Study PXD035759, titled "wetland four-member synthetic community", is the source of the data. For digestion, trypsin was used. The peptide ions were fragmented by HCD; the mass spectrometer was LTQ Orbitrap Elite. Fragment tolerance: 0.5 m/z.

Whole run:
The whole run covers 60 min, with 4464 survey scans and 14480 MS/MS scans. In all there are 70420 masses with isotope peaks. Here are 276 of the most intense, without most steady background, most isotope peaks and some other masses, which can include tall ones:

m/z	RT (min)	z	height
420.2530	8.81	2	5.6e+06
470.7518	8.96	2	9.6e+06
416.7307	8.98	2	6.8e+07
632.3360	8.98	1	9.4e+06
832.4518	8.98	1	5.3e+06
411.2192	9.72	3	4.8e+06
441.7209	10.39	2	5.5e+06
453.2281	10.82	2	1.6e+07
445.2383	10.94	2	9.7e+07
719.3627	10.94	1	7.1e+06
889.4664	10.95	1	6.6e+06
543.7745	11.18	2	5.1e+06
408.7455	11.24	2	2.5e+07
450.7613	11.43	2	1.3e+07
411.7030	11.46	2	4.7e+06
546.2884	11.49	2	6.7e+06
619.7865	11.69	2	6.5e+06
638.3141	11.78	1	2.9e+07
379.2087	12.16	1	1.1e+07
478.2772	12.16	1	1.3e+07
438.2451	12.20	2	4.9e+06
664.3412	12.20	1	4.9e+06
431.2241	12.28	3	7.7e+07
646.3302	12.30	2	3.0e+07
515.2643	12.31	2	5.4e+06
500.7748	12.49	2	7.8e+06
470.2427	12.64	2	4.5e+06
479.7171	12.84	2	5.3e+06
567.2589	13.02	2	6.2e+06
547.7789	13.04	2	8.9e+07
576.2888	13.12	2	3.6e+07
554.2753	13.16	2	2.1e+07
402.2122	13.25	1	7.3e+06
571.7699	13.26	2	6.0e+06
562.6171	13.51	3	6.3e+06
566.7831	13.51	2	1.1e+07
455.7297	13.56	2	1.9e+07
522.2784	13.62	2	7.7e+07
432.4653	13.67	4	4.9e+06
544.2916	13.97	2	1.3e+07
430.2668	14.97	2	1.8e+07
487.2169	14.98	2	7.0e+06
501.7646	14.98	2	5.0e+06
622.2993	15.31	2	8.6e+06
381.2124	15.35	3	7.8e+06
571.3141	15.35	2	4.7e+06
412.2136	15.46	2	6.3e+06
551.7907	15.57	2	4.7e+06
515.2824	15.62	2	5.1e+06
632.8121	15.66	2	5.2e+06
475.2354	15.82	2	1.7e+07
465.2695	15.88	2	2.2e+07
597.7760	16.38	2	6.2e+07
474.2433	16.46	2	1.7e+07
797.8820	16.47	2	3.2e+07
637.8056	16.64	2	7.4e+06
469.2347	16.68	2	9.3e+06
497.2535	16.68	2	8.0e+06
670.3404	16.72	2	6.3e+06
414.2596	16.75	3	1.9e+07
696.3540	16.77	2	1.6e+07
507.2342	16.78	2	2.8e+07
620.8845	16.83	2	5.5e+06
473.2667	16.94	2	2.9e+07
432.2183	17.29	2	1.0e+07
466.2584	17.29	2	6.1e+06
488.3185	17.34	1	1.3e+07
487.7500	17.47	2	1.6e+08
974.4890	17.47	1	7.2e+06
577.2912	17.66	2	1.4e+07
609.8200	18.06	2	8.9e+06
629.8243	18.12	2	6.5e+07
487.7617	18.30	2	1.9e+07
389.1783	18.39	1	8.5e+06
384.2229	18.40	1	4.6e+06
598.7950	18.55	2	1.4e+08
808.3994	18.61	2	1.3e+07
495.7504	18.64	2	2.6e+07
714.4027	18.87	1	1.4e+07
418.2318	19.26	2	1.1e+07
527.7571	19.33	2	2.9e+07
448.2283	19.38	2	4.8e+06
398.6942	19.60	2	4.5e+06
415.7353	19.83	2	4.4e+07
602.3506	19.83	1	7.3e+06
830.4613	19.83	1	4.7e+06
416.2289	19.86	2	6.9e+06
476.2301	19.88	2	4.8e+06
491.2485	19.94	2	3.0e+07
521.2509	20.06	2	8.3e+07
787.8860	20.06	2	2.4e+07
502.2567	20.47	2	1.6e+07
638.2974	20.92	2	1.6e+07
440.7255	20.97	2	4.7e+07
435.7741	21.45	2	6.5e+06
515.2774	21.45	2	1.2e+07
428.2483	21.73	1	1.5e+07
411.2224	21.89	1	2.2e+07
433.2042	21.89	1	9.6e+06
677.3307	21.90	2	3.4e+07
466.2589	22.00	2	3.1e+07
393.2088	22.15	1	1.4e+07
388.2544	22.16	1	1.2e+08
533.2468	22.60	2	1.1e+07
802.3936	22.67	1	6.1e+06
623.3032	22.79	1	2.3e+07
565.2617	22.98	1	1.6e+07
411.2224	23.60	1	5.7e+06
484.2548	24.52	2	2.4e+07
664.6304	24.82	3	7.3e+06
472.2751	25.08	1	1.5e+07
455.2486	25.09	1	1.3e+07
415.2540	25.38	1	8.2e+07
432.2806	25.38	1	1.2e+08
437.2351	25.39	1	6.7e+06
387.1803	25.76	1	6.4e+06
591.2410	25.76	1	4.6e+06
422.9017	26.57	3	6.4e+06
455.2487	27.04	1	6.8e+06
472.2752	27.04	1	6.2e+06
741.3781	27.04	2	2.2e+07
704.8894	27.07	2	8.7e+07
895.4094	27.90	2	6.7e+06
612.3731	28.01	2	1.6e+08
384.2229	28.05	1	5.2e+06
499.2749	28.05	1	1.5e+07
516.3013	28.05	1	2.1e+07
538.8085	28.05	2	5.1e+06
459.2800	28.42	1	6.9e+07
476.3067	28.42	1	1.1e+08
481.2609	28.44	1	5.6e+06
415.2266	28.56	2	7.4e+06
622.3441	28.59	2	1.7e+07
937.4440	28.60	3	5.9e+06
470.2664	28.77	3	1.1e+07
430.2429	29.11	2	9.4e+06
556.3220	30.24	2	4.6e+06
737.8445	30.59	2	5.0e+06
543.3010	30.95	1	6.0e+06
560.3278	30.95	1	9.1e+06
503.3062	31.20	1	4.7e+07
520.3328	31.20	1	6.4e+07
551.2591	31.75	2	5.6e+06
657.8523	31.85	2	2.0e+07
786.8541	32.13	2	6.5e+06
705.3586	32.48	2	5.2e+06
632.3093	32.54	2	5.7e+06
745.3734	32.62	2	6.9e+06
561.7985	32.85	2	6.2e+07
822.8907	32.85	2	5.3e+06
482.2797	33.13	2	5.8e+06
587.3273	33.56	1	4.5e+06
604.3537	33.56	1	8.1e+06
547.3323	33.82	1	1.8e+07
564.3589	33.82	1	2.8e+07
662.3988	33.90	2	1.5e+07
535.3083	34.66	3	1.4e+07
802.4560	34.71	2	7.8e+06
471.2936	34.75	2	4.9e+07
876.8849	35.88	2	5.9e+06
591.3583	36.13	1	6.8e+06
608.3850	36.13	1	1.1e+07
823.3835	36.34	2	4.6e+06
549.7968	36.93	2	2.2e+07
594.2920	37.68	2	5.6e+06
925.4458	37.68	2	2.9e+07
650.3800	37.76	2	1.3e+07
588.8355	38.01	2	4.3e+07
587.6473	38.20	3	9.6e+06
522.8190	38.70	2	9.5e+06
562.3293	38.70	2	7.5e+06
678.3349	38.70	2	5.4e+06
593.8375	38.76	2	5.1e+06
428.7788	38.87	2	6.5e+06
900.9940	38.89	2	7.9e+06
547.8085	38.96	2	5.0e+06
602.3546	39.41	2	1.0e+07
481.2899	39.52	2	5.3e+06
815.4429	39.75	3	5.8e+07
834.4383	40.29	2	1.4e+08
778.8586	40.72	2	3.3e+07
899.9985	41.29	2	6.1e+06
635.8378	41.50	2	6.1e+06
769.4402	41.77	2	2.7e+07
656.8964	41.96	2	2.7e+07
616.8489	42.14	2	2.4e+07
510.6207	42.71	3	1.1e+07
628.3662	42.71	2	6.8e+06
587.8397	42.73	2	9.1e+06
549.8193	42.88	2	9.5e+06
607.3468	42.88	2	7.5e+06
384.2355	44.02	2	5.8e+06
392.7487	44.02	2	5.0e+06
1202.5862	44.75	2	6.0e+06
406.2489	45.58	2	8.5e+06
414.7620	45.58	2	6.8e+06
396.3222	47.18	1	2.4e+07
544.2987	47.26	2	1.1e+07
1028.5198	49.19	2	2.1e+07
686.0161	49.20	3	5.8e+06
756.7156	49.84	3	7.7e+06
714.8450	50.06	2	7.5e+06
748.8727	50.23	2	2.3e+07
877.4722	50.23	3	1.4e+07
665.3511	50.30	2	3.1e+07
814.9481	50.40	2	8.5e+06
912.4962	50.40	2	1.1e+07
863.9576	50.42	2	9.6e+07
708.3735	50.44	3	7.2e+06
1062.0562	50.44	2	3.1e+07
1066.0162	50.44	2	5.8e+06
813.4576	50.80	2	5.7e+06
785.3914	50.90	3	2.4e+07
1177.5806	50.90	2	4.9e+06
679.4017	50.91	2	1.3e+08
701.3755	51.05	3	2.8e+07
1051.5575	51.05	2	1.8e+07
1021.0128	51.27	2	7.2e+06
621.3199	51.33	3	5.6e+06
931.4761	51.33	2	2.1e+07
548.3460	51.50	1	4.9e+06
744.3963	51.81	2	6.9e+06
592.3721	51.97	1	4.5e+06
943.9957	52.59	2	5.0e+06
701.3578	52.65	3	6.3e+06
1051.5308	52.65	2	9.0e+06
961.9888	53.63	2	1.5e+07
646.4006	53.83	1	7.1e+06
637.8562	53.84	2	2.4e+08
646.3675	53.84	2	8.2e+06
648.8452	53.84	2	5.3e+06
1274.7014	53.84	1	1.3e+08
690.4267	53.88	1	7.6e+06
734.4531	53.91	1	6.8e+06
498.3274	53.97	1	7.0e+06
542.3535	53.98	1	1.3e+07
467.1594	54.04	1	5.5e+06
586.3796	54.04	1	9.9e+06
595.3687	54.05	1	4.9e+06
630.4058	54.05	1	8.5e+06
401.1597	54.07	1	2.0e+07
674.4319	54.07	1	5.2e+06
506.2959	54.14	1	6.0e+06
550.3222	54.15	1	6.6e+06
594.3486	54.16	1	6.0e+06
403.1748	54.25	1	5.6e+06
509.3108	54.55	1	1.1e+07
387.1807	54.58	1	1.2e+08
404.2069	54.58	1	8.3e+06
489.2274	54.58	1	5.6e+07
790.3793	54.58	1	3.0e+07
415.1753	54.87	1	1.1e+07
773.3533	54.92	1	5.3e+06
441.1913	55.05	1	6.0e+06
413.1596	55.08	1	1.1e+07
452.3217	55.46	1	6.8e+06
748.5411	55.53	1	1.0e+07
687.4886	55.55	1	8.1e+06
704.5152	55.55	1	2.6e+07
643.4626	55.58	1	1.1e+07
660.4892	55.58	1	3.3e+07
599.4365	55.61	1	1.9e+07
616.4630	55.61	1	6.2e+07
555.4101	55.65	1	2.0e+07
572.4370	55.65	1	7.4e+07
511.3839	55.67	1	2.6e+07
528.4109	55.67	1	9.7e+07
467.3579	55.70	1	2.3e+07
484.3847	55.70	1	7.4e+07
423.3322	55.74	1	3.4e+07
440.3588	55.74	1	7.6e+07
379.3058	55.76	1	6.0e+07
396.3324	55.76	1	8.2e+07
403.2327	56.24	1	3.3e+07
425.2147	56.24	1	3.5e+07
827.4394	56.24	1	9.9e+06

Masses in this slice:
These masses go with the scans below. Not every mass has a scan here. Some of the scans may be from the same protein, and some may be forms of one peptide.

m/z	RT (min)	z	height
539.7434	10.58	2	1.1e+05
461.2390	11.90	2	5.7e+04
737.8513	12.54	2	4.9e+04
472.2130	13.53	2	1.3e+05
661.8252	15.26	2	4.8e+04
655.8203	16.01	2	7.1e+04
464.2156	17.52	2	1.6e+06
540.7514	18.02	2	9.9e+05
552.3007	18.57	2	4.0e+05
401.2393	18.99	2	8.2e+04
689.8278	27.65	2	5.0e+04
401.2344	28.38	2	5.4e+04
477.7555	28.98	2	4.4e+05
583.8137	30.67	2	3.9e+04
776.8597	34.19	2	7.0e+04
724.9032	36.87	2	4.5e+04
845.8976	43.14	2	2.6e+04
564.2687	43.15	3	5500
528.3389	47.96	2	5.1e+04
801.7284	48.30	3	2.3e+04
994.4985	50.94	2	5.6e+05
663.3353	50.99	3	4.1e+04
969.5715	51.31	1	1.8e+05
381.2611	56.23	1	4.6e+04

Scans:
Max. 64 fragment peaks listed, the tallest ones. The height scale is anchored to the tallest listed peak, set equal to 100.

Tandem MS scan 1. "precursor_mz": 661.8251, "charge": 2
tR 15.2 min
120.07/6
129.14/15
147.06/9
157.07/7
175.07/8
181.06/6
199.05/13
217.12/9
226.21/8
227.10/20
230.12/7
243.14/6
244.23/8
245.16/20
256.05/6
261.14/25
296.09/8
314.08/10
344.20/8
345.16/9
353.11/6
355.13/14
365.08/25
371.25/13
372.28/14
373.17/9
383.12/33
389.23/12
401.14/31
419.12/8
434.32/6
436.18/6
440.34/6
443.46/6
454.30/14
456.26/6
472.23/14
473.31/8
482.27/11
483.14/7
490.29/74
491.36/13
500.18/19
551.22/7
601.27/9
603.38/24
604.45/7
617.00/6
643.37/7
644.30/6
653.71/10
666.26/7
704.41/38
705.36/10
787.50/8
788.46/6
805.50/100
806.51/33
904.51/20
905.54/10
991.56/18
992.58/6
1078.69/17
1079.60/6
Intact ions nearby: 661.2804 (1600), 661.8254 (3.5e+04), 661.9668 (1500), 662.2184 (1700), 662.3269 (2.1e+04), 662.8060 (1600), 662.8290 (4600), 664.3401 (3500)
Peptide call: EDSSVTTITQNK
ID confidence: very high, 99%
Also possible: nothing close
Source protein: Uncharacterized protein (Ccel_3122, B8I087)
Ion assignments:
| m/z | ion |
|---|---|
| 129.14 | y_1-18 |
| 147.06 | y_1 |
| 217.12 | a_2 |
| 227.10 | b_2-18 |
| 243.14 | y_2-18 |
| 244.23 | y_2-17 |
| 245.16 | b_2 |
| 261.14 | y_2 |
| 314.08 | b_3-18 |
| 371.25 | y_3-18 |
| 372.28 | y_3-17 |
| 389.23 | y_3 |
| 401.14 | b_4-18 |
| 419.12 | b_4 |
| 472.23 | y_4-18 |
| 490.29 | y_4 |
| 491.36 | y_4 M+1 |
| 500.18 | b_5-18 |
| 601.27 | b_6-18 |
| 603.38 | y_5 |
| 604.45 | y_5 M+1 |
| 704.41 | y_6 |
| 705.36 | y_6 M+1 |
| 787.50 | y_7-18 |
| 805.50 | y_7 |
| 806.51 | y_7 M+1 |
| 904.51 | y_8 |
| 905.54 | y_8 M+1 |
| 991.56 | y_9 |
| 992.58 | y_9 M+1 |
| 1078.69 | y_10 |
| 1079.60 | y_10 M+1 |

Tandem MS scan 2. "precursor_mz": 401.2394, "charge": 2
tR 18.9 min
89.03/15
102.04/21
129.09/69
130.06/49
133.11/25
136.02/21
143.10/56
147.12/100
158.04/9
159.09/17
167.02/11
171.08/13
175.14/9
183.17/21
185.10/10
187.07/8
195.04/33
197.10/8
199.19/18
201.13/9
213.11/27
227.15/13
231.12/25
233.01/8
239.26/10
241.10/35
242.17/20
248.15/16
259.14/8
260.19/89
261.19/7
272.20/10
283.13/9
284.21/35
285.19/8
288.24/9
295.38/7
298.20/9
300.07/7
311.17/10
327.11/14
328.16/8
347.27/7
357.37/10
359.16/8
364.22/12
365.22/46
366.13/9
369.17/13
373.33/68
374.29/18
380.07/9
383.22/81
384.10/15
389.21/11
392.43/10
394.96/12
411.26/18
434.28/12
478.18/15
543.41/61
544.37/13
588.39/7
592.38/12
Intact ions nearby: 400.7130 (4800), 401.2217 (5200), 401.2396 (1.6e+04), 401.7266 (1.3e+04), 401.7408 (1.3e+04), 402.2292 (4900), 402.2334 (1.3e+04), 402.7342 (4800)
Peptide call: EEGIILK
ID confidence: moderate, 75%
Also possible: EEGILIK (very low, 5%); EEGILLK (very low, 5%)
The sequence fits with Ile and with Leu.
Source protein: Glutamate synthase (NADPH), homotetrameric (Ccel_2545, B8I6A8)
Ion assignments under the best match:
| m/z | ion |
|---|---|
| 102.04 | a_1 |
| 129.09 | y_1-18 |
| 147.12 | y_1 |
| 231.12 | a_2 |
| 241.10 | b_2-18 |
| 259.14 | b_2 |
| 260.19 | y_2 |
| 288.24 | a_3 |
| 298.20 | b_3-18 |
| 373.33 | y_3 |
| 374.29 | y_3 M+1 |
| 392.43 | prec-18^2 |
| 411.26 | b_4-18 |
| 543.41 | y_5 |
| 544.37 | y_5 M+1 |

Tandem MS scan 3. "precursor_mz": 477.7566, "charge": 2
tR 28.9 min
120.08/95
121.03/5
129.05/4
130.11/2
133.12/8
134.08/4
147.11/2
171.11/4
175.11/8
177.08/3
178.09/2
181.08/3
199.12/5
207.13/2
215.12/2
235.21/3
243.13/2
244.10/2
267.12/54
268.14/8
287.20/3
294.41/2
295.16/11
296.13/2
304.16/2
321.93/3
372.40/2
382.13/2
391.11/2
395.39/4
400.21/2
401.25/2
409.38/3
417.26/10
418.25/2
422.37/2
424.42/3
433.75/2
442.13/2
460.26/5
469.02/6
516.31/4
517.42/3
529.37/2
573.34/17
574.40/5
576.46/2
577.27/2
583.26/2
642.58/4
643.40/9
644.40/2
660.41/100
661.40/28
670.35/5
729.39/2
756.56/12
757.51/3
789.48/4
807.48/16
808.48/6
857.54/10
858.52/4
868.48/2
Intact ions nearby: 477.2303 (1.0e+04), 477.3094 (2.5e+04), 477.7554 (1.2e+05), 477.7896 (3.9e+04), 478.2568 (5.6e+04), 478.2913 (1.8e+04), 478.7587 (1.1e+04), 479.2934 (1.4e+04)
Peptide call: FFSGVIER
ID confidence: very high, 99%
Also possible: nothing close
Source protein: CheW protein (Ccel_2099, B8I411)
Ion assignments:
| m/z | ion |
|---|---|
| 175.11 | y_1 |
| 267.12 | a_2 |
| 295.16 | b_2 |
| 304.16 | y_2 |
| 382.13 | b_3 |
| 400.21 | y_3-17 |
| 417.26 | y_3 |
| 418.25 | y_3 M+1 |
| 516.31 | y_4 |
| 573.34 | y_5 |
| 574.40 | y_5 M+1 |
| 643.40 | y_6-17 |
| 644.40 | y_6-17 M+1 |
| 660.41 | y_6 |
| 661.40 | y_6 M+1 |
| 789.48 | y_7-18 |
| 807.48 | y_7 |
| 808.48 | y_7 M+1 |

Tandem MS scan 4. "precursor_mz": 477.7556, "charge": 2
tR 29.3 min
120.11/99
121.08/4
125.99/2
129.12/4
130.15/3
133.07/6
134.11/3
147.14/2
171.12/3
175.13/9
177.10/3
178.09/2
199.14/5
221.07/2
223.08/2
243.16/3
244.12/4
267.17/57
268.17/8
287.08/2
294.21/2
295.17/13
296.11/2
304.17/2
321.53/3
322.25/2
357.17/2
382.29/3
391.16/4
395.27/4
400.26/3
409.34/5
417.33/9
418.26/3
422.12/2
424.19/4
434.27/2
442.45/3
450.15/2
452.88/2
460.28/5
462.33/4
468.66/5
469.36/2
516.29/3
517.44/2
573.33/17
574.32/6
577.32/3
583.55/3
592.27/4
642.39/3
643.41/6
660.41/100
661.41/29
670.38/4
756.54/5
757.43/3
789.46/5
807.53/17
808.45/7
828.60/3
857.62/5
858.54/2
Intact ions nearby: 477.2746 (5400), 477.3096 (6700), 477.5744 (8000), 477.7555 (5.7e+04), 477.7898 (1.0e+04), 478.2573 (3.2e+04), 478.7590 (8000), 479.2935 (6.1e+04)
The same precursor as scan 3 and at about the same time. The peaks in common include scan 3's b_3, y_1, y_2, y_3, y_4, y_5, y_6 and y_7.
Peptide call: FFSGVIER
ID confidence: very high, 99%
Also possible: nothing close
Source protein: CheW protein (Ccel_2099, B8I411)
Ion assignments:
| m/z | ion |
|---|---|
| 175.13 | y_1 |
| 267.17 | a_2 |
| 295.17 | b_2 |
| 304.17 | y_2 |
| 382.29 | b_3 |
| 400.26 | y_3-17 |
| 417.33 | y_3 |
| 418.26 | y_3 M+1 |
| 516.29 | y_4 |
| 573.33 | y_5 |
| 574.32 | y_5 M+1 |
| 642.39 | y_6-18 |
| 643.41 | y_6-17 |
| 660.41 | y_6 |
| 661.41 | y_6 M+1 |
| 789.46 | y_7-18 |
| 807.53 | y_7 |
| 808.45 | y_7 M+1 |

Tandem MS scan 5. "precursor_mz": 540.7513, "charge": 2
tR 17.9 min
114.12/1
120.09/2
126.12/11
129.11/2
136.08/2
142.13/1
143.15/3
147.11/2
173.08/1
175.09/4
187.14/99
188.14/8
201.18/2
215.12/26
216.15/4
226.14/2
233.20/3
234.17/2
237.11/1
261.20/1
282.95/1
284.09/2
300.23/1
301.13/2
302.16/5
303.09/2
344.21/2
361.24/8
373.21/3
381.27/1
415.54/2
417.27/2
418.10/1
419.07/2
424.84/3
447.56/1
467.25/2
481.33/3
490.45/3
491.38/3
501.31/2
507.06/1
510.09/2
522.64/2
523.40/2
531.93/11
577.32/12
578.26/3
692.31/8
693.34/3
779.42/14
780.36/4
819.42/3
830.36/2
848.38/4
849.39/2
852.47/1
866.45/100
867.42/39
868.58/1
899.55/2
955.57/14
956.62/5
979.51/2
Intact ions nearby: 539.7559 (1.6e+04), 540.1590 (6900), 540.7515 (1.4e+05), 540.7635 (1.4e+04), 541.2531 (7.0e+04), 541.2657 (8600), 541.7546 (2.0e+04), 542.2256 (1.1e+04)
Peptide call: TLSSDSEWR
ID confidence: very high, 99%
Also possible: nothing close
Source protein: Tail sheath protein (Ccel_1501, B8I227)
Ion assignments:
| m/z | ion |
|---|---|
| 175.09 | y_1 |
| 187.14 | a_2 |
| 215.12 | b_2 |
| 302.16 | b_3 |
| 361.24 | y_2 |
| 424.84 | y_7-18^2 |
| 481.33 | y_8-18^2 |
| 531.93 | prec-18^2 |
| 577.32 | y_4 |
| 578.26 | y_4 M+1 |
| 692.31 | y_5 |
| 693.34 | y_5 M+1 |
| 779.42 | y_6 |
| 780.36 | y_6 M+1 |
| 848.38 | y_7-18 |
| 866.45 | y_7 |
| 867.42 | y_7 M+1 |

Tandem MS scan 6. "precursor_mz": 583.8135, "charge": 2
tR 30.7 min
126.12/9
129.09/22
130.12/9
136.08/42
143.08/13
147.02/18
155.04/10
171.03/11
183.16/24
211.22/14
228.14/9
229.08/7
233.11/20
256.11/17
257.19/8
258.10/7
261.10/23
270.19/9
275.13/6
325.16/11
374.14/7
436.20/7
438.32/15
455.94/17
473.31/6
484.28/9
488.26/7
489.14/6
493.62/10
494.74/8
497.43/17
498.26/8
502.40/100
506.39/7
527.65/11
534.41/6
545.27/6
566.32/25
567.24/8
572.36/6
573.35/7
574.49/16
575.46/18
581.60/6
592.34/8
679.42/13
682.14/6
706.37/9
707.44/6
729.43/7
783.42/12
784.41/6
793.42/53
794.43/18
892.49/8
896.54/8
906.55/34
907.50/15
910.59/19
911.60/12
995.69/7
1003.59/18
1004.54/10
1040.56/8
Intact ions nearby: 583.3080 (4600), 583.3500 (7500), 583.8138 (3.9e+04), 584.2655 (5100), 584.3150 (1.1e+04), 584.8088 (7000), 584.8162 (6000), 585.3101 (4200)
Peptide call: YPINLGAYQK
ID confidence: very high, 99%
Also possible: nothing close
Source protein: cellulase (Ccel_2337, B8I5D7)
Ion assignments:
| m/z | ion |
|---|---|
| 129.09 | y_1-18 |
| 147.02 | y_1 |
| 233.11 | a_2 |
| 261.10 | b_2 |
| 275.13 | y_2 |
| 374.14 | b_3 |
| 438.32 | y_3 |
| 488.26 | b_4 |
| 502.40 | y_9^2 |
| 566.32 | y_5 |
| 567.24 | y_5 M+1 |
| 573.35 | a_5 |
| 679.42 | y_6 |
| 729.43 | b_7 |
| 793.42 | y_7 |
| 794.43 | y_7 M+1 |
| 892.49 | b_8 |
| 906.55 | y_8 |
| 907.50 | y_8 M+1 |
| 1003.59 | y_9 |
| 1004.54 | y_9 M+1 |

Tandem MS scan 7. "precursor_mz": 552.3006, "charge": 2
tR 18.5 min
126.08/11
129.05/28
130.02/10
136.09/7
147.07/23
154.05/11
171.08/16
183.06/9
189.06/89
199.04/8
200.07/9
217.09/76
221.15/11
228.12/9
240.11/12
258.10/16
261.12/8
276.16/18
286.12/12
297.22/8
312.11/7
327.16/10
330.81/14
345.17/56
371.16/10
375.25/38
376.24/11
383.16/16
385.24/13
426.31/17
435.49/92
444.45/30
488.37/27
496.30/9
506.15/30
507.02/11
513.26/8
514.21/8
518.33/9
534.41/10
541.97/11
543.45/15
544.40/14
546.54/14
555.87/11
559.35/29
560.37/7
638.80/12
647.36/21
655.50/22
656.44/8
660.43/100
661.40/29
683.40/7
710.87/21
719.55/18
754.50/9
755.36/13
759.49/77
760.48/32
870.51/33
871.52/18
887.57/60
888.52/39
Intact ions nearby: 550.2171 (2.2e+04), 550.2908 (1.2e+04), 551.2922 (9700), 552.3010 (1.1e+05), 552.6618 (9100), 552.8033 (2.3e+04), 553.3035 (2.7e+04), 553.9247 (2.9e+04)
Peptide call: SEQVTAIVEK
ID confidence: very high, 99%
Also possible: nothing close
Source protein: Uncharacterized protein (Ccel_3122, B8I087)
Ion assignments:
| m/z | ion |
|---|---|
| 129.05 | y_1-18 |
| 147.07 | y_1 |
| 189.06 | a_2 |
| 199.04 | b_2-18 |
| 217.09 | b_2 |
| 276.16 | y_2 |
| 327.16 | b_3-18 |
| 330.81 | y_6^2 |
| 345.17 | b_3 |
| 375.25 | y_3 |
| 376.24 | y_3 M+1 |
| 426.31 | b_4-18 |
| 444.45 | y_8^2 |
| 488.37 | y_4 |
| 543.45 | prec-18^2 |
| 559.35 | y_5 |
| 560.37 | y_5 M+1 |
| 660.43 | y_6 |
| 661.40 | y_6 M+1 |
| 759.49 | y_7 |
| 760.48 | y_7 M+1 |
| 870.51 | y_8-17 |
| 871.52 | y_8-17 M+1 |
| 887.57 | y_8 |
| 888.52 | y_8 M+1 |

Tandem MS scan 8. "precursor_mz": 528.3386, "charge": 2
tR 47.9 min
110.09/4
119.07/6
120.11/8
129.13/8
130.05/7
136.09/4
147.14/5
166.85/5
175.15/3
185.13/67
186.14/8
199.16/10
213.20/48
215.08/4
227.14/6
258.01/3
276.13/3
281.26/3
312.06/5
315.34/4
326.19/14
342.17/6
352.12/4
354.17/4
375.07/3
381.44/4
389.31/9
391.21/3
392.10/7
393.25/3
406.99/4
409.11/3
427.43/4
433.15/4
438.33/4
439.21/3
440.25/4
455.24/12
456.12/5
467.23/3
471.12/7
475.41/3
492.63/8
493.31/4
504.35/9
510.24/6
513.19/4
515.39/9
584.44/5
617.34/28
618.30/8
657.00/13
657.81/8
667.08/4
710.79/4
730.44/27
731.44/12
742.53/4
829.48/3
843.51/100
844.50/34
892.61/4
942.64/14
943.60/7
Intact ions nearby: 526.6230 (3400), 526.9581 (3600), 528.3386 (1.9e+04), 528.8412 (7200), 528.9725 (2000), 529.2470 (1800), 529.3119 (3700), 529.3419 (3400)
Peptide call: IVLILDLEK
ID confidence: very high, 99%
Also possible: nothing close
Source protein: CheW protein (Ccel_2099, B8I411)
Ion assignments:
| m/z | ion |
|---|---|
| 129.13 | y_1-18 |
| 147.14 | y_1 |
| 185.13 | a_2 |
| 213.20 | b_2 |
| 276.13 | y_2 |
| 326.19 | b_3 |
| 389.31 | y_3 |
| 504.35 | y_4 |
| 617.34 | y_5 |
| 618.30 | y_5 M+1 |
| 730.44 | y_6 |
| 731.44 | y_6 M+1 |
| 843.51 | y_7 |
| 844.50 | y_7 M+1 |
| 942.64 | y_8 |
| 943.60 | y_8 M+1 |

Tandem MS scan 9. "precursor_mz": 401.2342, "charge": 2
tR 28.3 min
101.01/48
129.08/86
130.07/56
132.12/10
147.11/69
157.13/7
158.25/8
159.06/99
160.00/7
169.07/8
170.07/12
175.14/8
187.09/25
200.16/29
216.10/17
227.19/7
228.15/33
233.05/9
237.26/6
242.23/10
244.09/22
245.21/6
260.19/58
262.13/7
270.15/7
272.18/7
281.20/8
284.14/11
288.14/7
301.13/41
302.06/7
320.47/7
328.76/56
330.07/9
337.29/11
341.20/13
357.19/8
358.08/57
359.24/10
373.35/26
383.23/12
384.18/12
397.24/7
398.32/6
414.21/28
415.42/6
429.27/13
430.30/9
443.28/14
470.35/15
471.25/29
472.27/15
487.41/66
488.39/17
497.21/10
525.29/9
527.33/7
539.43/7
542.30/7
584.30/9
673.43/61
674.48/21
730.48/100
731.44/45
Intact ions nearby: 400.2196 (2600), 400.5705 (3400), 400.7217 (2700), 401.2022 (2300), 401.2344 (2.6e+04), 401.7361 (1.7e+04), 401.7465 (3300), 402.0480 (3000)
Peptide call: AGWNIIK
ID confidence: very high, 99%
Also possible: nothing close
Source protein: Uncharacterized protein (Ccel_3122, B8I087)
Ion assignments:
| m/z | ion |
|---|---|
| 101.01 | a_2 |
| 129.08 | b_2 |
| 147.11 | y_1 |
| 159.06 | imm W |
| 242.23 | y_2-18 |
| 260.19 | y_2 |
| 337.29 | y_5^2 |
| 373.35 | y_3 |
| 429.27 | b_4 |
| 470.35 | y_4-17 |
| 487.41 | y_4 |
| 488.39 | y_4 M+1 |
| 525.29 | b_5-17 |
| 542.30 | b_5 |
| 673.43 | y_5 |
| 674.48 | y_5 M+1 |
| 730.48 | y_6 |
| 731.44 | y_6 M+1 |

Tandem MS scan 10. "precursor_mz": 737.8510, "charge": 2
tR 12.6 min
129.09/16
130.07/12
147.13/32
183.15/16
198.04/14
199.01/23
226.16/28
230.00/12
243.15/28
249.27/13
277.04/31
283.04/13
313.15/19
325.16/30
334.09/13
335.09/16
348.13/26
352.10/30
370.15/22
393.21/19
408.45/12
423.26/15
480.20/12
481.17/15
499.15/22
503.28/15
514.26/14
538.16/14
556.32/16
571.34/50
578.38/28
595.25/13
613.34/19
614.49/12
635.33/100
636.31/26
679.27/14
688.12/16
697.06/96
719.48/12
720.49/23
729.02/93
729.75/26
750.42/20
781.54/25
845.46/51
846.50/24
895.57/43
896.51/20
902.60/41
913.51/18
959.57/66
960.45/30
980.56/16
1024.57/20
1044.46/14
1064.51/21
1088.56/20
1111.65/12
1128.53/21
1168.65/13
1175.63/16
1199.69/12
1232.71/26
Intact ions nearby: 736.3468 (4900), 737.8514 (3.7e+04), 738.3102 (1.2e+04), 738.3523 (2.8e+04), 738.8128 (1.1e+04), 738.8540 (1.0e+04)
Peptide call: QNGSEGGPIGGQM(ox)VK
ID confidence: very high, 99%
Also possible: nothing close
Source protein: Small acid-soluble spore protein alpha/beta type (Ccel_1444, B8I1X2)
Ion assignments:
| m/z | ion |
|---|---|
| 129.09 | y_1-18 |
| 147.13 | y_1 |
| 226.16 | b_2-17 |
| 243.15 | b_2 |
| 370.15 | b_4-17 |
| 393.21 | y_3 |
| 423.26 | y_8^2 |
| 499.15 | b_5-17 |
| 503.28 | y_4-18 |
| 556.32 | b_6-17 |
| 578.38 | y_5 |
| 613.34 | b_7-17 |
| 635.33 | y_6 |
| 636.31 | y_6 M+1 |
| 729.02 | prec-18^2 |
| 845.46 | y_8 |
| 846.50 | y_8 M+1 |
| 902.60 | y_9 |
| 959.57 | y_10 |
| 960.45 | y_10 M+1 |
| 1064.51 | b_12-18 |
| 1088.56 | y_11 |
| 1175.63 | y_12 |
| 1232.71 | y_13 |

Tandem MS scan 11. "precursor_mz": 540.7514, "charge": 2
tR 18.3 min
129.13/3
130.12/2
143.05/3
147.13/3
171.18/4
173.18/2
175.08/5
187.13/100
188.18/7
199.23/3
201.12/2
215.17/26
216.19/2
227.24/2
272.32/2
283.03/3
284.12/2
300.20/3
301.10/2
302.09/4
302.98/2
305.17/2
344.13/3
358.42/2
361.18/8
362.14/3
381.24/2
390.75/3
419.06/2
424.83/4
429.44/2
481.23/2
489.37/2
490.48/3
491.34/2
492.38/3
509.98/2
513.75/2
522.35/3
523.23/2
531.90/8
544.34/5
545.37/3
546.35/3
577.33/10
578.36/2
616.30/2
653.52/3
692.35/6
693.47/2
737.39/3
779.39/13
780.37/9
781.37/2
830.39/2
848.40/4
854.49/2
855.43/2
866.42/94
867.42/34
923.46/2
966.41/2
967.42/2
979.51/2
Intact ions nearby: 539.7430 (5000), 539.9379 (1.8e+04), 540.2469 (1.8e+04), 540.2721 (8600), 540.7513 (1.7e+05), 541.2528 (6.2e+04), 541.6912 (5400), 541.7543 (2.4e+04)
The same precursor as scan 5 and at about the same time. Shared peaks include that scan's b_2, b_3, y_1, y_2, y_4, y_6 and y_7.
Peptide call: TLSSDSEWR
ID confidence: very high, 99%
Also possible: nothing close
Source protein: Tail sheath protein (Ccel_1501, B8I227)
Ion assignments:
| m/z | ion |
|---|---|
| 175.08 | y_1 |
| 187.13 | a_2 |
| 215.17 | b_2 |
| 302.09 | b_3 |
| 344.13 | y_2-17 |
| 361.18 | y_2 |
| 531.90 | prec-18^2 |
| 577.33 | y_4 |
| 578.36 | y_4 M+1 |
| 779.39 | y_6 |
| 848.40 | y_7-18 |
| 866.42 | y_7 |
| 867.42 | y_7 M+1 |

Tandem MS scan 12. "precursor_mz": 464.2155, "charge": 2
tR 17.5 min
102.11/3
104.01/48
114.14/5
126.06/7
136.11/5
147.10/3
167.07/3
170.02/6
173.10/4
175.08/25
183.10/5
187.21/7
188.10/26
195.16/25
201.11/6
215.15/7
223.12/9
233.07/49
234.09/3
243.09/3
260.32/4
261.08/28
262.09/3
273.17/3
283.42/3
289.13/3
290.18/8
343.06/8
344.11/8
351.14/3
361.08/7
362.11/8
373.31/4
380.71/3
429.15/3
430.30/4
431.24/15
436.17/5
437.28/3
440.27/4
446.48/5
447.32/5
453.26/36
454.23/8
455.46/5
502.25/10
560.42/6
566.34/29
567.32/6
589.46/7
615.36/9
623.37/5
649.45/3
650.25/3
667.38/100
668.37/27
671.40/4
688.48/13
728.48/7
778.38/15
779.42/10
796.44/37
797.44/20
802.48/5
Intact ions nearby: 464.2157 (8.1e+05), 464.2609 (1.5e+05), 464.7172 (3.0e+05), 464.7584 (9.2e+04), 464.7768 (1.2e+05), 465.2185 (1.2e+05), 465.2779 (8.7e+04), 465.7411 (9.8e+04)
Peptide call: METLYDR
ID confidence: very high, 99%
Also possible: nothing close
Source protein: Helix-turn-helix domain protein (Ccel_3076, B8I936)
Ion assignments:
| m/z | ion |
|---|---|
| 136.11 | imm Y |
| 175.08 | y_1 |
| 233.07 | a_2 |
| 243.09 | b_2-18 |
| 261.08 | b_2 |
| 273.17 | y_2-17 |
| 290.18 | y_2 |
| 362.11 | b_3 |
| 436.17 | y_3-17 |
| 453.26 | y_3 |
| 454.23 | y_3 M+1 |
| 566.34 | y_4 |
| 567.32 | y_4 M+1 |
| 649.45 | y_5-18 |
| 667.38 | y_5 |
| 668.37 | y_5 M+1 |
| 778.38 | y_6-18 |
| 796.44 | y_6 |
| 797.44 | y_6 M+1 |

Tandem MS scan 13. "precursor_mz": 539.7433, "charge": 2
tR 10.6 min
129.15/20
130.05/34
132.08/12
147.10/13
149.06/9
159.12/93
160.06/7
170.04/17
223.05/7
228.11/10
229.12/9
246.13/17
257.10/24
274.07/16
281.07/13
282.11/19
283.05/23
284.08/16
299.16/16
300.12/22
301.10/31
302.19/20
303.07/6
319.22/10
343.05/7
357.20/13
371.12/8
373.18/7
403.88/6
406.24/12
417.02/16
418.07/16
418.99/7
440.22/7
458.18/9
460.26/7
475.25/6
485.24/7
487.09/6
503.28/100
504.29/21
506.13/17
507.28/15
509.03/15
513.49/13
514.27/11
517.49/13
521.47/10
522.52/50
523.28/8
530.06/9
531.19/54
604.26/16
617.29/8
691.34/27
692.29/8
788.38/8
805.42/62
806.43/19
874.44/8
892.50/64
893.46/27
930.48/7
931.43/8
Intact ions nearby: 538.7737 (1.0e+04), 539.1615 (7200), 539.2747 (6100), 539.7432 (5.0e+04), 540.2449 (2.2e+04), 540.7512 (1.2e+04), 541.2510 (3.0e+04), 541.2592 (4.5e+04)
Peptide call: WSNSTPSGDK
ID confidence: very high, 99%
Also possible: nothing close
Source protein: Helix-turn-helix domain protein (Ccel_3076, B8I936)
Ion assignments:
| m/z | ion |
|---|---|
| 129.15 | y_1-18 |
| 147.10 | y_1 |
| 246.13 | a_2 |
| 274.07 | b_2 |
| 319.22 | y_3 |
| 371.12 | b_3-17 |
| 406.24 | y_4 |
| 458.18 | b_4-17 |
| 475.25 | b_4 |
| 485.24 | y_5-18 |
| 503.28 | y_5 |
| 504.29 | y_5 M+1 |
| 531.19 | prec-18^2 |
| 604.26 | y_6 |
| 691.34 | y_7 |
| 692.29 | y_7 M+1 |
| 788.38 | y_8-17 |
| 805.42 | y_8 |
| 806.43 | y_8 M+1 |
| 874.44 | y_9-18 |
| 892.50 | y_9 |
| 893.46 | y_9 M+1 |

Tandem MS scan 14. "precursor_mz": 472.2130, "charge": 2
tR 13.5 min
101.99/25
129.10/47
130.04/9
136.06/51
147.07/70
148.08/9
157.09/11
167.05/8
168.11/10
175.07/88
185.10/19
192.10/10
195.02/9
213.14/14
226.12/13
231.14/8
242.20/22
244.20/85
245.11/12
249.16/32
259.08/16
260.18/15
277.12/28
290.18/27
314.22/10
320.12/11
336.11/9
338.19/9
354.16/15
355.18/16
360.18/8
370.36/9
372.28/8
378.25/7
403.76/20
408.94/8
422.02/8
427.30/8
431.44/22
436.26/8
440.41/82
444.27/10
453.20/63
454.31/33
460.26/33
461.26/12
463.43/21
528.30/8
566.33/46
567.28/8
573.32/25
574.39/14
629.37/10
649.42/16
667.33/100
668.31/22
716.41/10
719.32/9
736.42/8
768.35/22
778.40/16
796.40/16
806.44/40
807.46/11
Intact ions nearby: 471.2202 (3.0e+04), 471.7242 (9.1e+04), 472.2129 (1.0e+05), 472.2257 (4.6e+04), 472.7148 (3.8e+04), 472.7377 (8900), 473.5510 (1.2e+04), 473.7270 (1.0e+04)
Relative to scan 12, the neutral mass is about 16.00 Da heavier. The peaks in common include scan 12's y_1, y_2, y_3, y_4, y_5 and y_6. Shifted by that mass: scan 12's b_2 to 277.12, b_3 to 378.25.
Peptide call: M(ox)ETLYDR
ID confidence: very high, 99%
Also possible: nothing close
Source protein: Helix-turn-helix domain protein (Ccel_3076, B8I936)
Ion assignments:
| m/z | ion |
|---|---|
| 136.06 | imm Y |
| 157.09 | y_1-18 |
| 175.07 | y_1 |
| 249.16 | a_2 |
| 259.08 | b_2-18 |
| 277.12 | b_2 |
| 290.18 | y_2 |
| 360.18 | b_3-18 |
| 378.25 | b_3 |
| 436.26 | y_3-17 |
| 453.20 | y_3 |
| 463.43 | prec-18^2 |
| 566.33 | y_4 |
| 567.28 | y_4 M+1 |
| 667.33 | y_5 |
| 668.31 | y_5 M+1 |
| 778.40 | y_6-18 |
| 796.40 | y_6 |

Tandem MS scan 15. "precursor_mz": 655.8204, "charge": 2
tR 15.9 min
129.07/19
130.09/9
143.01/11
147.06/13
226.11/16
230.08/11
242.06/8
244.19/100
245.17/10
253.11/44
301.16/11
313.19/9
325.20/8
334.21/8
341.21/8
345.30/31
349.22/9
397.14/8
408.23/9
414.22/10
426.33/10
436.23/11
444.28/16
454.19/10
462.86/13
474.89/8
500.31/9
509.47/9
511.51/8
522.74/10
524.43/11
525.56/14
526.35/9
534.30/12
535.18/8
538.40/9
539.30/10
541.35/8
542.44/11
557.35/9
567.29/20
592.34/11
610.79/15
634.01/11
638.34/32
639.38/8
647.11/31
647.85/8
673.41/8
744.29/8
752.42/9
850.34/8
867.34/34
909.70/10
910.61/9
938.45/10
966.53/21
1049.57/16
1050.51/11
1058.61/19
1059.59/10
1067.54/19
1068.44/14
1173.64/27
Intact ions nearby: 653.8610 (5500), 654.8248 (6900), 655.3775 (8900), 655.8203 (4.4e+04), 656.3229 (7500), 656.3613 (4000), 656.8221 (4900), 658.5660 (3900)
Peptide call: HDNSLANDVTPK
ID confidence: very high, 99%
Also possible: nothing close
Source protein: Flagellar biosynthesis protein FlhF (Ccel_2030, B8I3N3)
Ion assignments:
| m/z | ion |
|---|---|
| 129.07 | y_1-18 |
| 147.06 | y_1 |
| 226.11 | y_2-18 |
| 244.19 | y_2 |
| 253.11 | b_2 |
| 345.30 | y_3 |
| 349.22 | b_3-18 |
| 426.33 | y_4-18 |
| 436.23 | b_4-18 |
| 444.28 | y_4 |
| 454.19 | b_4 |
| 474.89 | b_9-18^2 |
| 534.30 | b_10^2 |
| 539.30 | a_5 |
| 541.35 | y_5-18 |
| 567.29 | b_5 |
| 638.34 | b_6 |
| 639.38 | b_6 M+1 |
| 647.11 | prec-18^2 |
| 673.41 | y_6 |
| 744.29 | y_7 |
| 752.42 | b_7 |
| 850.34 | b_8-17 |
| 867.34 | b_8 |
| 938.45 | a_9 |
| 966.53 | b_9 |
| 1049.57 | b_10-18 |
| 1058.61 | y_10 |
| 1059.59 | y_10 M+1 |
| 1067.54 | b_10 |
| 1068.44 | b_10 M+1 |
| 1173.64 | y_11 |

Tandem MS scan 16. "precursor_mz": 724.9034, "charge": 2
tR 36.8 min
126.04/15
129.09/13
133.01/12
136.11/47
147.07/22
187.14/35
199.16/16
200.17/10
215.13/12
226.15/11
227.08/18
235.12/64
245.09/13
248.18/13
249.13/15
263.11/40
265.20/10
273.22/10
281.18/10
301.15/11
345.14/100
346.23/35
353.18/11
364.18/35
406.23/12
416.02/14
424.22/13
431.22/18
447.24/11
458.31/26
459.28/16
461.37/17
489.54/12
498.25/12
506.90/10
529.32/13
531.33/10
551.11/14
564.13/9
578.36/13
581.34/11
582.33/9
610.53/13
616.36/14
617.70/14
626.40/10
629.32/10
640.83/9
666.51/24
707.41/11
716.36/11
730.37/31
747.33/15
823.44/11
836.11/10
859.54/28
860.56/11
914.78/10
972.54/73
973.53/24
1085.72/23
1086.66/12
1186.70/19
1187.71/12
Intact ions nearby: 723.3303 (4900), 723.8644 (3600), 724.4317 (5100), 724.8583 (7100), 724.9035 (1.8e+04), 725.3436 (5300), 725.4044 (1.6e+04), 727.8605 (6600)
Peptide call: VYTILENSALPTK
ID confidence: very high, 99%
Also possible: nothing close
Source protein: Uncharacterized protein (Ccel_0928, B8I8R1)
Ion assignments:
| m/z | ion |
|---|---|
| 129.09 | y_1-18 |
| 136.11 | imm Y |
| 147.07 | y_1 |
| 235.12 | a_2 |
| 245.09 | b_2-18 |
| 248.18 | y_2 |
| 263.11 | b_2 |
| 345.14 | y_3 |
| 364.18 | b_3 |
| 458.31 | y_4 |
| 529.32 | y_5 |
| 616.36 | y_6 |
| 730.37 | y_7 |
| 859.54 | y_8 |
| 860.56 | y_8 M+1 |
| 972.54 | y_9 |
| 1085.72 | y_10 |
| 1086.66 | y_10 M+1 |
| 1186.70 | y_11 |
| 1187.71 | y_11 M+1 |

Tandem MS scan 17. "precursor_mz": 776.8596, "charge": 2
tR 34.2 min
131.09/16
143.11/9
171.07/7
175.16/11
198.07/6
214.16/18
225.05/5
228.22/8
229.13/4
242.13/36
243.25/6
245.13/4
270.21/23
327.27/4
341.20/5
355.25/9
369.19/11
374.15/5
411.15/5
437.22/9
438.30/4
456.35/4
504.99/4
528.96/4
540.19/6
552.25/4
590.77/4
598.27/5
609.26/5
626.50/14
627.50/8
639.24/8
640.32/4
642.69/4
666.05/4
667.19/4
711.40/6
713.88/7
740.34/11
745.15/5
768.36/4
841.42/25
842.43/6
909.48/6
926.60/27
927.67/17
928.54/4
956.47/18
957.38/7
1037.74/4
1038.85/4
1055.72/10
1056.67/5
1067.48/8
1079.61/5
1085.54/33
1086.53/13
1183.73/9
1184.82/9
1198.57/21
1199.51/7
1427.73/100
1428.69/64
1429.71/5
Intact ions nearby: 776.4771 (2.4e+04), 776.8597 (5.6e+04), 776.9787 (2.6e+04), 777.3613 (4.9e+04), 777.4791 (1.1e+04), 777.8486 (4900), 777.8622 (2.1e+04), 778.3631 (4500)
Peptide call: no confident match

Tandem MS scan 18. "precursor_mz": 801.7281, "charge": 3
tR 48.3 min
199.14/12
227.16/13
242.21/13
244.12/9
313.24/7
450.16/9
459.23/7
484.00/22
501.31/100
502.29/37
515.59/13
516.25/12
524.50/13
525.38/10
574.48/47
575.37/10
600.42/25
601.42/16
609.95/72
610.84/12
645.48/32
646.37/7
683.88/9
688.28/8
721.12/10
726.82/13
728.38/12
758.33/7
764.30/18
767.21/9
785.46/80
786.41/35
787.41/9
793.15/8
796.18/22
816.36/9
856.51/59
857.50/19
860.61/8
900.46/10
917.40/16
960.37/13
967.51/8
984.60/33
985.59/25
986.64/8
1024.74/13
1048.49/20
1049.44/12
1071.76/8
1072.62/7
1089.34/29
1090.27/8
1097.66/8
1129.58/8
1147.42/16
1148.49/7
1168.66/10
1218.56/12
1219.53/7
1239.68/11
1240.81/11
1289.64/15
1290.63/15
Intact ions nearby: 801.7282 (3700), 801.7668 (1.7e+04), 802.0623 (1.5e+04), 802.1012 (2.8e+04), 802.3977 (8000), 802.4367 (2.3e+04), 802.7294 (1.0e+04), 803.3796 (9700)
Peptide call: no reliable match

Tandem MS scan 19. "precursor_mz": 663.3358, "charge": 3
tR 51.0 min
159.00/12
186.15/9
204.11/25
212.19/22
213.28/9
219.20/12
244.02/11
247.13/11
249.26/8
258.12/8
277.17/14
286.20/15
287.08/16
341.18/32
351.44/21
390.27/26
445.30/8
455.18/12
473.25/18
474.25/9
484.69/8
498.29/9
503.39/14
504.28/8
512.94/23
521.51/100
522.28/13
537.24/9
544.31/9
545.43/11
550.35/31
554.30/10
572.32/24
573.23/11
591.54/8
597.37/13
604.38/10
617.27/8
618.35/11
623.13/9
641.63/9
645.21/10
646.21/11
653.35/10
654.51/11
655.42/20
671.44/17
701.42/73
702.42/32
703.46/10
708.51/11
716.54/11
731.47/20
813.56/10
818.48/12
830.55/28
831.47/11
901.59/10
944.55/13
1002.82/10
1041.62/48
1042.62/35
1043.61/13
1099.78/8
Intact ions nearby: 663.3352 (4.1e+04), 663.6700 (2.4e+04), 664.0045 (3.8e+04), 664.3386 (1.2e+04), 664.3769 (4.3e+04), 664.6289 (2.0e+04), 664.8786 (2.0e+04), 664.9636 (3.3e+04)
Peptide call: ASQWVVFEPNEPTLWGK
ID confidence: very high, 99%
Also possible: nothing close
Source protein: Tail sheath protein (Ccel_1501, B8I227)
Ion assignments:
| m/z | ion |
|---|---|
| 186.15 | y_2-18 |
| 204.11 | y_2 |
| 351.44 | y_6^2 |
| 390.27 | y_3 |
| 445.30 | a_4 |
| 473.25 | b_4 |
| 503.39 | y_4 |
| 521.51 | y_9^2 |
| 544.31 | a_5 |
| 554.30 | b_5-18 |
| 572.32 | b_5 |
| 573.23 | b_5 M+1 |
| 604.38 | y_5 |
| 653.35 | b_6-18 |
| 671.44 | b_6 |
| 701.42 | y_6 |
| 702.42 | y_6 M+1 |
| 818.48 | b_7 |
| 830.55 | y_7 |
| 831.47 | y_7 M+1 |
| 944.55 | y_8 |
| 1041.62 | y_9 |
| 1042.62 | y_9 M+1 |

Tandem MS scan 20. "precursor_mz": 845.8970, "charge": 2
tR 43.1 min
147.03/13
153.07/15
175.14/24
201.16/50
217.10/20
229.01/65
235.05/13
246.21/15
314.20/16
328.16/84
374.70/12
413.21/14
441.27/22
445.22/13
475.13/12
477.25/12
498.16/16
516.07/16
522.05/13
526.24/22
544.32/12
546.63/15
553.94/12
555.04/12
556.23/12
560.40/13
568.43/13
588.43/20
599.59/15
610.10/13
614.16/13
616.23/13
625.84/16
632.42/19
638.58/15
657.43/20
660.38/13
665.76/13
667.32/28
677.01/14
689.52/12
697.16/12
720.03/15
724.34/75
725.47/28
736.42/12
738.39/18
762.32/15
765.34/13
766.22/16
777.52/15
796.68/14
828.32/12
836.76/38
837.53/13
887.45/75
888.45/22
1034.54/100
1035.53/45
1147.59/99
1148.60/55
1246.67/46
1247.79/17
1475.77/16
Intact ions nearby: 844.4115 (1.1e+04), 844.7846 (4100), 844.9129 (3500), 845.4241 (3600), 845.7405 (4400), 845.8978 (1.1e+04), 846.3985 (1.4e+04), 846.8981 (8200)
Peptide call: SEPMVIFYGYNTNR
ID confidence: very high, 99%
Also possible: nothing close
Source protein: DUF4825 domain-containing protein (Ccel_2578, B8I6R4)
Ion assignments:
| m/z | ion |
|---|---|
| 175.14 | y_1 |
| 217.10 | b_2 |
| 314.20 | b_3 |
| 445.22 | b_4 |
| 526.24 | b_5-18 |
| 544.32 | b_5 |
| 657.43 | b_6 |
| 667.32 | y_5 |
| 689.52 | y_11^2 |
| 724.34 | y_6 |
| 725.47 | y_6 M+1 |
| 836.76 | prec-18^2 |
| 887.45 | y_7 |
| 888.45 | y_7 M+1 |
| 1034.54 | y_8 |
| 1035.53 | y_8 M+1 |
| 1147.59 | y_9 |
| 1148.60 | y_9 M+1 |
| 1246.67 | y_10 |
| 1247.79 | y_10 M+1 |

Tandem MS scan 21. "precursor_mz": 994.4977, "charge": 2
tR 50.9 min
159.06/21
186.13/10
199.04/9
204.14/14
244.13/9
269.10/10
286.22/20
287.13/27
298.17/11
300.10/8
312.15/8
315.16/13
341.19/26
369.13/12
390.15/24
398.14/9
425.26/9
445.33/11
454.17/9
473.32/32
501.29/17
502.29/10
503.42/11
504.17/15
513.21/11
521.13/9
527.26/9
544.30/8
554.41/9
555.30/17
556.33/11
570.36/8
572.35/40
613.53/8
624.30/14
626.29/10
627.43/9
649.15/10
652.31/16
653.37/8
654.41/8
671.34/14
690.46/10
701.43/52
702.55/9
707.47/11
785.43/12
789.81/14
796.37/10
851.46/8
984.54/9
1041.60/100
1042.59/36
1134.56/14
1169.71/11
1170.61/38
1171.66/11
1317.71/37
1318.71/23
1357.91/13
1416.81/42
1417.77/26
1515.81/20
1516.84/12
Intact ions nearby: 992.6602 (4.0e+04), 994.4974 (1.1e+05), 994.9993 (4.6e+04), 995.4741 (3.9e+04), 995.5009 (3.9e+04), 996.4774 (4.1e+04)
The same neutral mass as scan 19, at another charge and at about the same time. Recurring here: that scan's b_4, b_5, b_6, y_2, y_3, y_4, y_6 and y_9.
Peptide call: ASQWVVFEPNEPTLWGK
ID confidence: very high, 99%
Also possible: nothing close
Source protein: Tail sheath protein (Ccel_1501, B8I227)
Ion assignments:
| m/z | ion |
|---|---|
| 186.13 | y_2-18 |
| 204.14 | y_2 |
| 269.10 | b_3-18 |
| 287.13 | b_3 |
| 390.15 | y_3 |
| 445.33 | a_4 |
| 473.32 | b_4 |
| 503.42 | y_4 |
| 544.30 | a_5 |
| 555.30 | b_5-17 |
| 572.35 | b_5 |
| 671.34 | b_6 |
| 701.43 | y_6 |
| 702.55 | y_6 M+1 |
| 851.46 | y_14^2 |
| 1041.60 | y_9 |
| 1042.59 | y_9 M+1 |
| 1170.61 | y_10 |
| 1171.66 | y_10 M+1 |
| 1317.71 | y_11 |
| 1318.71 | y_11 M+1 |
| 1416.81 | y_12 |
| 1417.77 | y_12 M+1 |
| 1515.81 | y_13 |
| 1516.84 | y_13 M+1 |

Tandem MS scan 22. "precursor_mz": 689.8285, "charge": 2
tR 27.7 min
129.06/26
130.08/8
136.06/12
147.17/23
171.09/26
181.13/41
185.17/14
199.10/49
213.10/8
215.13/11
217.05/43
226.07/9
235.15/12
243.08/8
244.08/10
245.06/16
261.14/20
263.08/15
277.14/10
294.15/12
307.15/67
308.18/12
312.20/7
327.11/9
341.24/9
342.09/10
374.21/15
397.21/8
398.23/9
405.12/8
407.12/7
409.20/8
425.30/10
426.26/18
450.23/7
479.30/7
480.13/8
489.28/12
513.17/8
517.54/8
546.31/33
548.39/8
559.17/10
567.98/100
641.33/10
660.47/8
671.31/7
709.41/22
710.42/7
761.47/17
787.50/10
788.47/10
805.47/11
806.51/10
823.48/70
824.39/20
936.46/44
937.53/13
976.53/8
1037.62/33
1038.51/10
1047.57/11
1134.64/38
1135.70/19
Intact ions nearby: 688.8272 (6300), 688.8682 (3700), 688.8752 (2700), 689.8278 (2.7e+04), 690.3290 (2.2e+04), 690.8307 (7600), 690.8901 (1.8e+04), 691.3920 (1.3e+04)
Peptide call: DEPTINYGDINK
ID confidence: very high, 99%
Also possible: nothing close
Source protein: cellulase (Ccel_2337, B8I5D7)
Ion assignments:
| m/z | ion |
|---|---|
| 129.06 | y_1-18 |
| 136.06 | imm Y |
| 147.17 | y_1 |
| 217.05 | a_2 |
| 243.08 | y_2-18 |
| 244.08 | y_2-17 |
| 245.06 | b_2 |
| 261.14 | y_2 |
| 342.09 | b_3 |
| 374.21 | y_3 |
| 425.30 | b_4-18 |
| 489.28 | y_4 |
| 546.31 | y_5 |
| 567.98 | y_10^2 |
| 709.41 | y_6 |
| 710.42 | y_6 M+1 |
| 823.48 | y_7 |
| 824.39 | y_7 M+1 |
| 936.46 | y_8 |
| 937.53 | y_8 M+1 |
| 1037.62 | y_9 |
| 1038.51 | y_9 M+1 |
| 1134.64 | y_10 |
| 1135.70 | y_10 M+1 |

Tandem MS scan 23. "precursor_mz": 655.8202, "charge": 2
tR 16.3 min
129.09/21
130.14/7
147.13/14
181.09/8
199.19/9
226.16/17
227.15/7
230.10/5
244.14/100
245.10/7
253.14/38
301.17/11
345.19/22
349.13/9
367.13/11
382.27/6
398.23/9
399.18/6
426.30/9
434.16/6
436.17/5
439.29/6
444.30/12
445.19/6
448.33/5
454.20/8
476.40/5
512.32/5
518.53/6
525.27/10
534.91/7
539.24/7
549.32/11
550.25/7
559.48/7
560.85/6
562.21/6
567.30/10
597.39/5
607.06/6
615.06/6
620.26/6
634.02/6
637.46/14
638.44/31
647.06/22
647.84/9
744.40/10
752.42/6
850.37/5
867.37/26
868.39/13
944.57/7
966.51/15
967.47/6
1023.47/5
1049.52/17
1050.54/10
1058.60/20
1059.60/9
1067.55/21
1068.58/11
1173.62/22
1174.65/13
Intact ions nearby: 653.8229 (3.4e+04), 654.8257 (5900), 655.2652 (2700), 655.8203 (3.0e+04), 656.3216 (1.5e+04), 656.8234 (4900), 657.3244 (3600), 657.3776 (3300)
The same precursor as scan 15 and at about the same time. The peaks in common include that scan's b_10, y_1, y_2, y_3, y_4, y_7, y_10 and y_11.
Peptide call: HDNSLANDVTPK
ID confidence: very high, 99%
Also possible: nothing close
Source protein: Flagellar biosynthesis protein FlhF (Ccel_2030, B8I3N3)
Ion assignments:
| m/z | ion |
|---|---|
| 129.09 | y_1-18 |
| 147.13 | y_1 |
| 226.16 | y_2-18 |
| 244.14 | y_2 |
| 253.14 | b_2 |
| 345.19 | y_3 |
| 349.13 | b_3-18 |
| 367.13 | b_3 |
| 426.30 | y_4-18 or a_4 |
| 436.17 | b_4-18 |
| 444.30 | y_4 |
| 454.20 | b_4 |
| 539.24 | a_5 |
| 549.32 | b_5-18 |
| 559.48 | y_5 |
| 567.30 | b_5 |
| 620.26 | b_6-18 |
| 638.44 | b_6 |
| 647.06 | prec-18^2 |
| 744.40 | y_7 |
| 752.42 | b_7 |
| 850.37 | b_8-17 |
| 867.37 | b_8 |
| 868.39 | b_8 M+1 |
| 944.57 | y_9 |
| 966.51 | b_9 |
| 967.47 | b_9 M+1 |
| 1049.52 | b_10-18 |
| 1050.54 | b_10-18 M+1 |
| 1058.60 | y_10 |
| 1059.60 | y_10 M+1 |
| 1067.55 | b_10 |
| 1068.58 | b_10 M+1 |
| 1173.62 | y_11 |
| 1174.65 | y_11 M+1 |

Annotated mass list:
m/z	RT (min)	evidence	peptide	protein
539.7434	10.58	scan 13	WSNSTPSGDK	Helix-turn-helix domain protein (B8I936)
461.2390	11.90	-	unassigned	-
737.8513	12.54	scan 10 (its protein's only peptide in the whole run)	QNGSEGGPIGGQM(ox)VK	Small acid-soluble spore protein alpha/beta type (B8I1X2) (rests on one peptide)
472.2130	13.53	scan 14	M(ox)ETLYDR	Helix-turn-helix domain protein (B8I936)
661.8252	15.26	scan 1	EDSSVTTITQNK	Uncharacterized protein (B8I087)
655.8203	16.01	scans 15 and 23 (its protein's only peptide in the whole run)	HDNSLANDVTPK	Flagellar biosynthesis protein FlhF (B8I3N3) (rests on one peptide)
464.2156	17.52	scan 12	METLYDR	Helix-turn-helix domain protein (B8I936)
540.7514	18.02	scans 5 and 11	TLSSDSEWR	Tail sheath protein (B8I227)
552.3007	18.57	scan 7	SEQVTAIVEK	Uncharacterized protein (B8I087)
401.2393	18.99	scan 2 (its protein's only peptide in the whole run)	EEGIILK (I or L uncertain)	Glutamate synthase (NADPH), homotetrameric (B8I6A8) (rests on one peptide)
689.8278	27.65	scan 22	DEPTINYGDINK	cellulase (B8I5D7)
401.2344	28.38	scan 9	AGWNIIK	Uncharacterized protein (B8I087)
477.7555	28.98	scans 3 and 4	FFSGVIER	CheW protein (B8I411)
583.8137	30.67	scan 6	YPINLGAYQK	cellulase (B8I5D7)
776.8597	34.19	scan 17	unassigned	-
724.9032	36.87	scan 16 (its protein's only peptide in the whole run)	VYTILENSALPTK	Uncharacterized protein (B8I8R1) (rests on one peptide)
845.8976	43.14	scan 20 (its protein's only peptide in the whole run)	SEPMVIFYGYNTNR	DUF4825 domain-containing protein (B8I6R4) (rests on one peptide)
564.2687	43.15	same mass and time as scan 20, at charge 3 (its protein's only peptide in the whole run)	SEPMVIFYGYNTNR	DUF4825 domain-containing protein (B8I6R4) (rests on one peptide)
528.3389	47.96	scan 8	IVLILDLEK	CheW protein (B8I411)
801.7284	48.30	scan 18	unassigned	-
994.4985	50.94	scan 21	ASQWVVFEPNEPTLWGK	Tail sheath protein (B8I227)
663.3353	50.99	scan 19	ASQWVVFEPNEPTLWGK	Tail sheath protein (B8I227)
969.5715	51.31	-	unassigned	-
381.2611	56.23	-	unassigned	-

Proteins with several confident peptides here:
- Scans 1, 7 and 9: 3 peptides of Uncharacterized protein (Ccel_3122, B8I087). These scans cover residues 30-41, 71-80 and 125-131 of its 189 residues.
- Scans 3, 4 and 8: 2 peptides of CheW protein (Ccel_2099, B8I411). These scans cover residues 115-122 and 126-134 of its 139 residues.
- Scans 5, 11, 19 and 21: 2 peptides of Tail sheath protein (Ccel_1501, B8I227). These scans cover residues 400-408 and 426-442 of its 514 residues.
- Scans 6 and 22: 2 peptides of cellulase (Ccel_2337, B8I5D7). These scans cover residues 293-302 and 470-481 of its 539 residues.
- Scans 12, 13 and 14: 2 peptides of Helix-turn-helix domain protein (Ccel_3076, B8I936). These scans cover residues 1-7 and 36-45 of its 116 residues.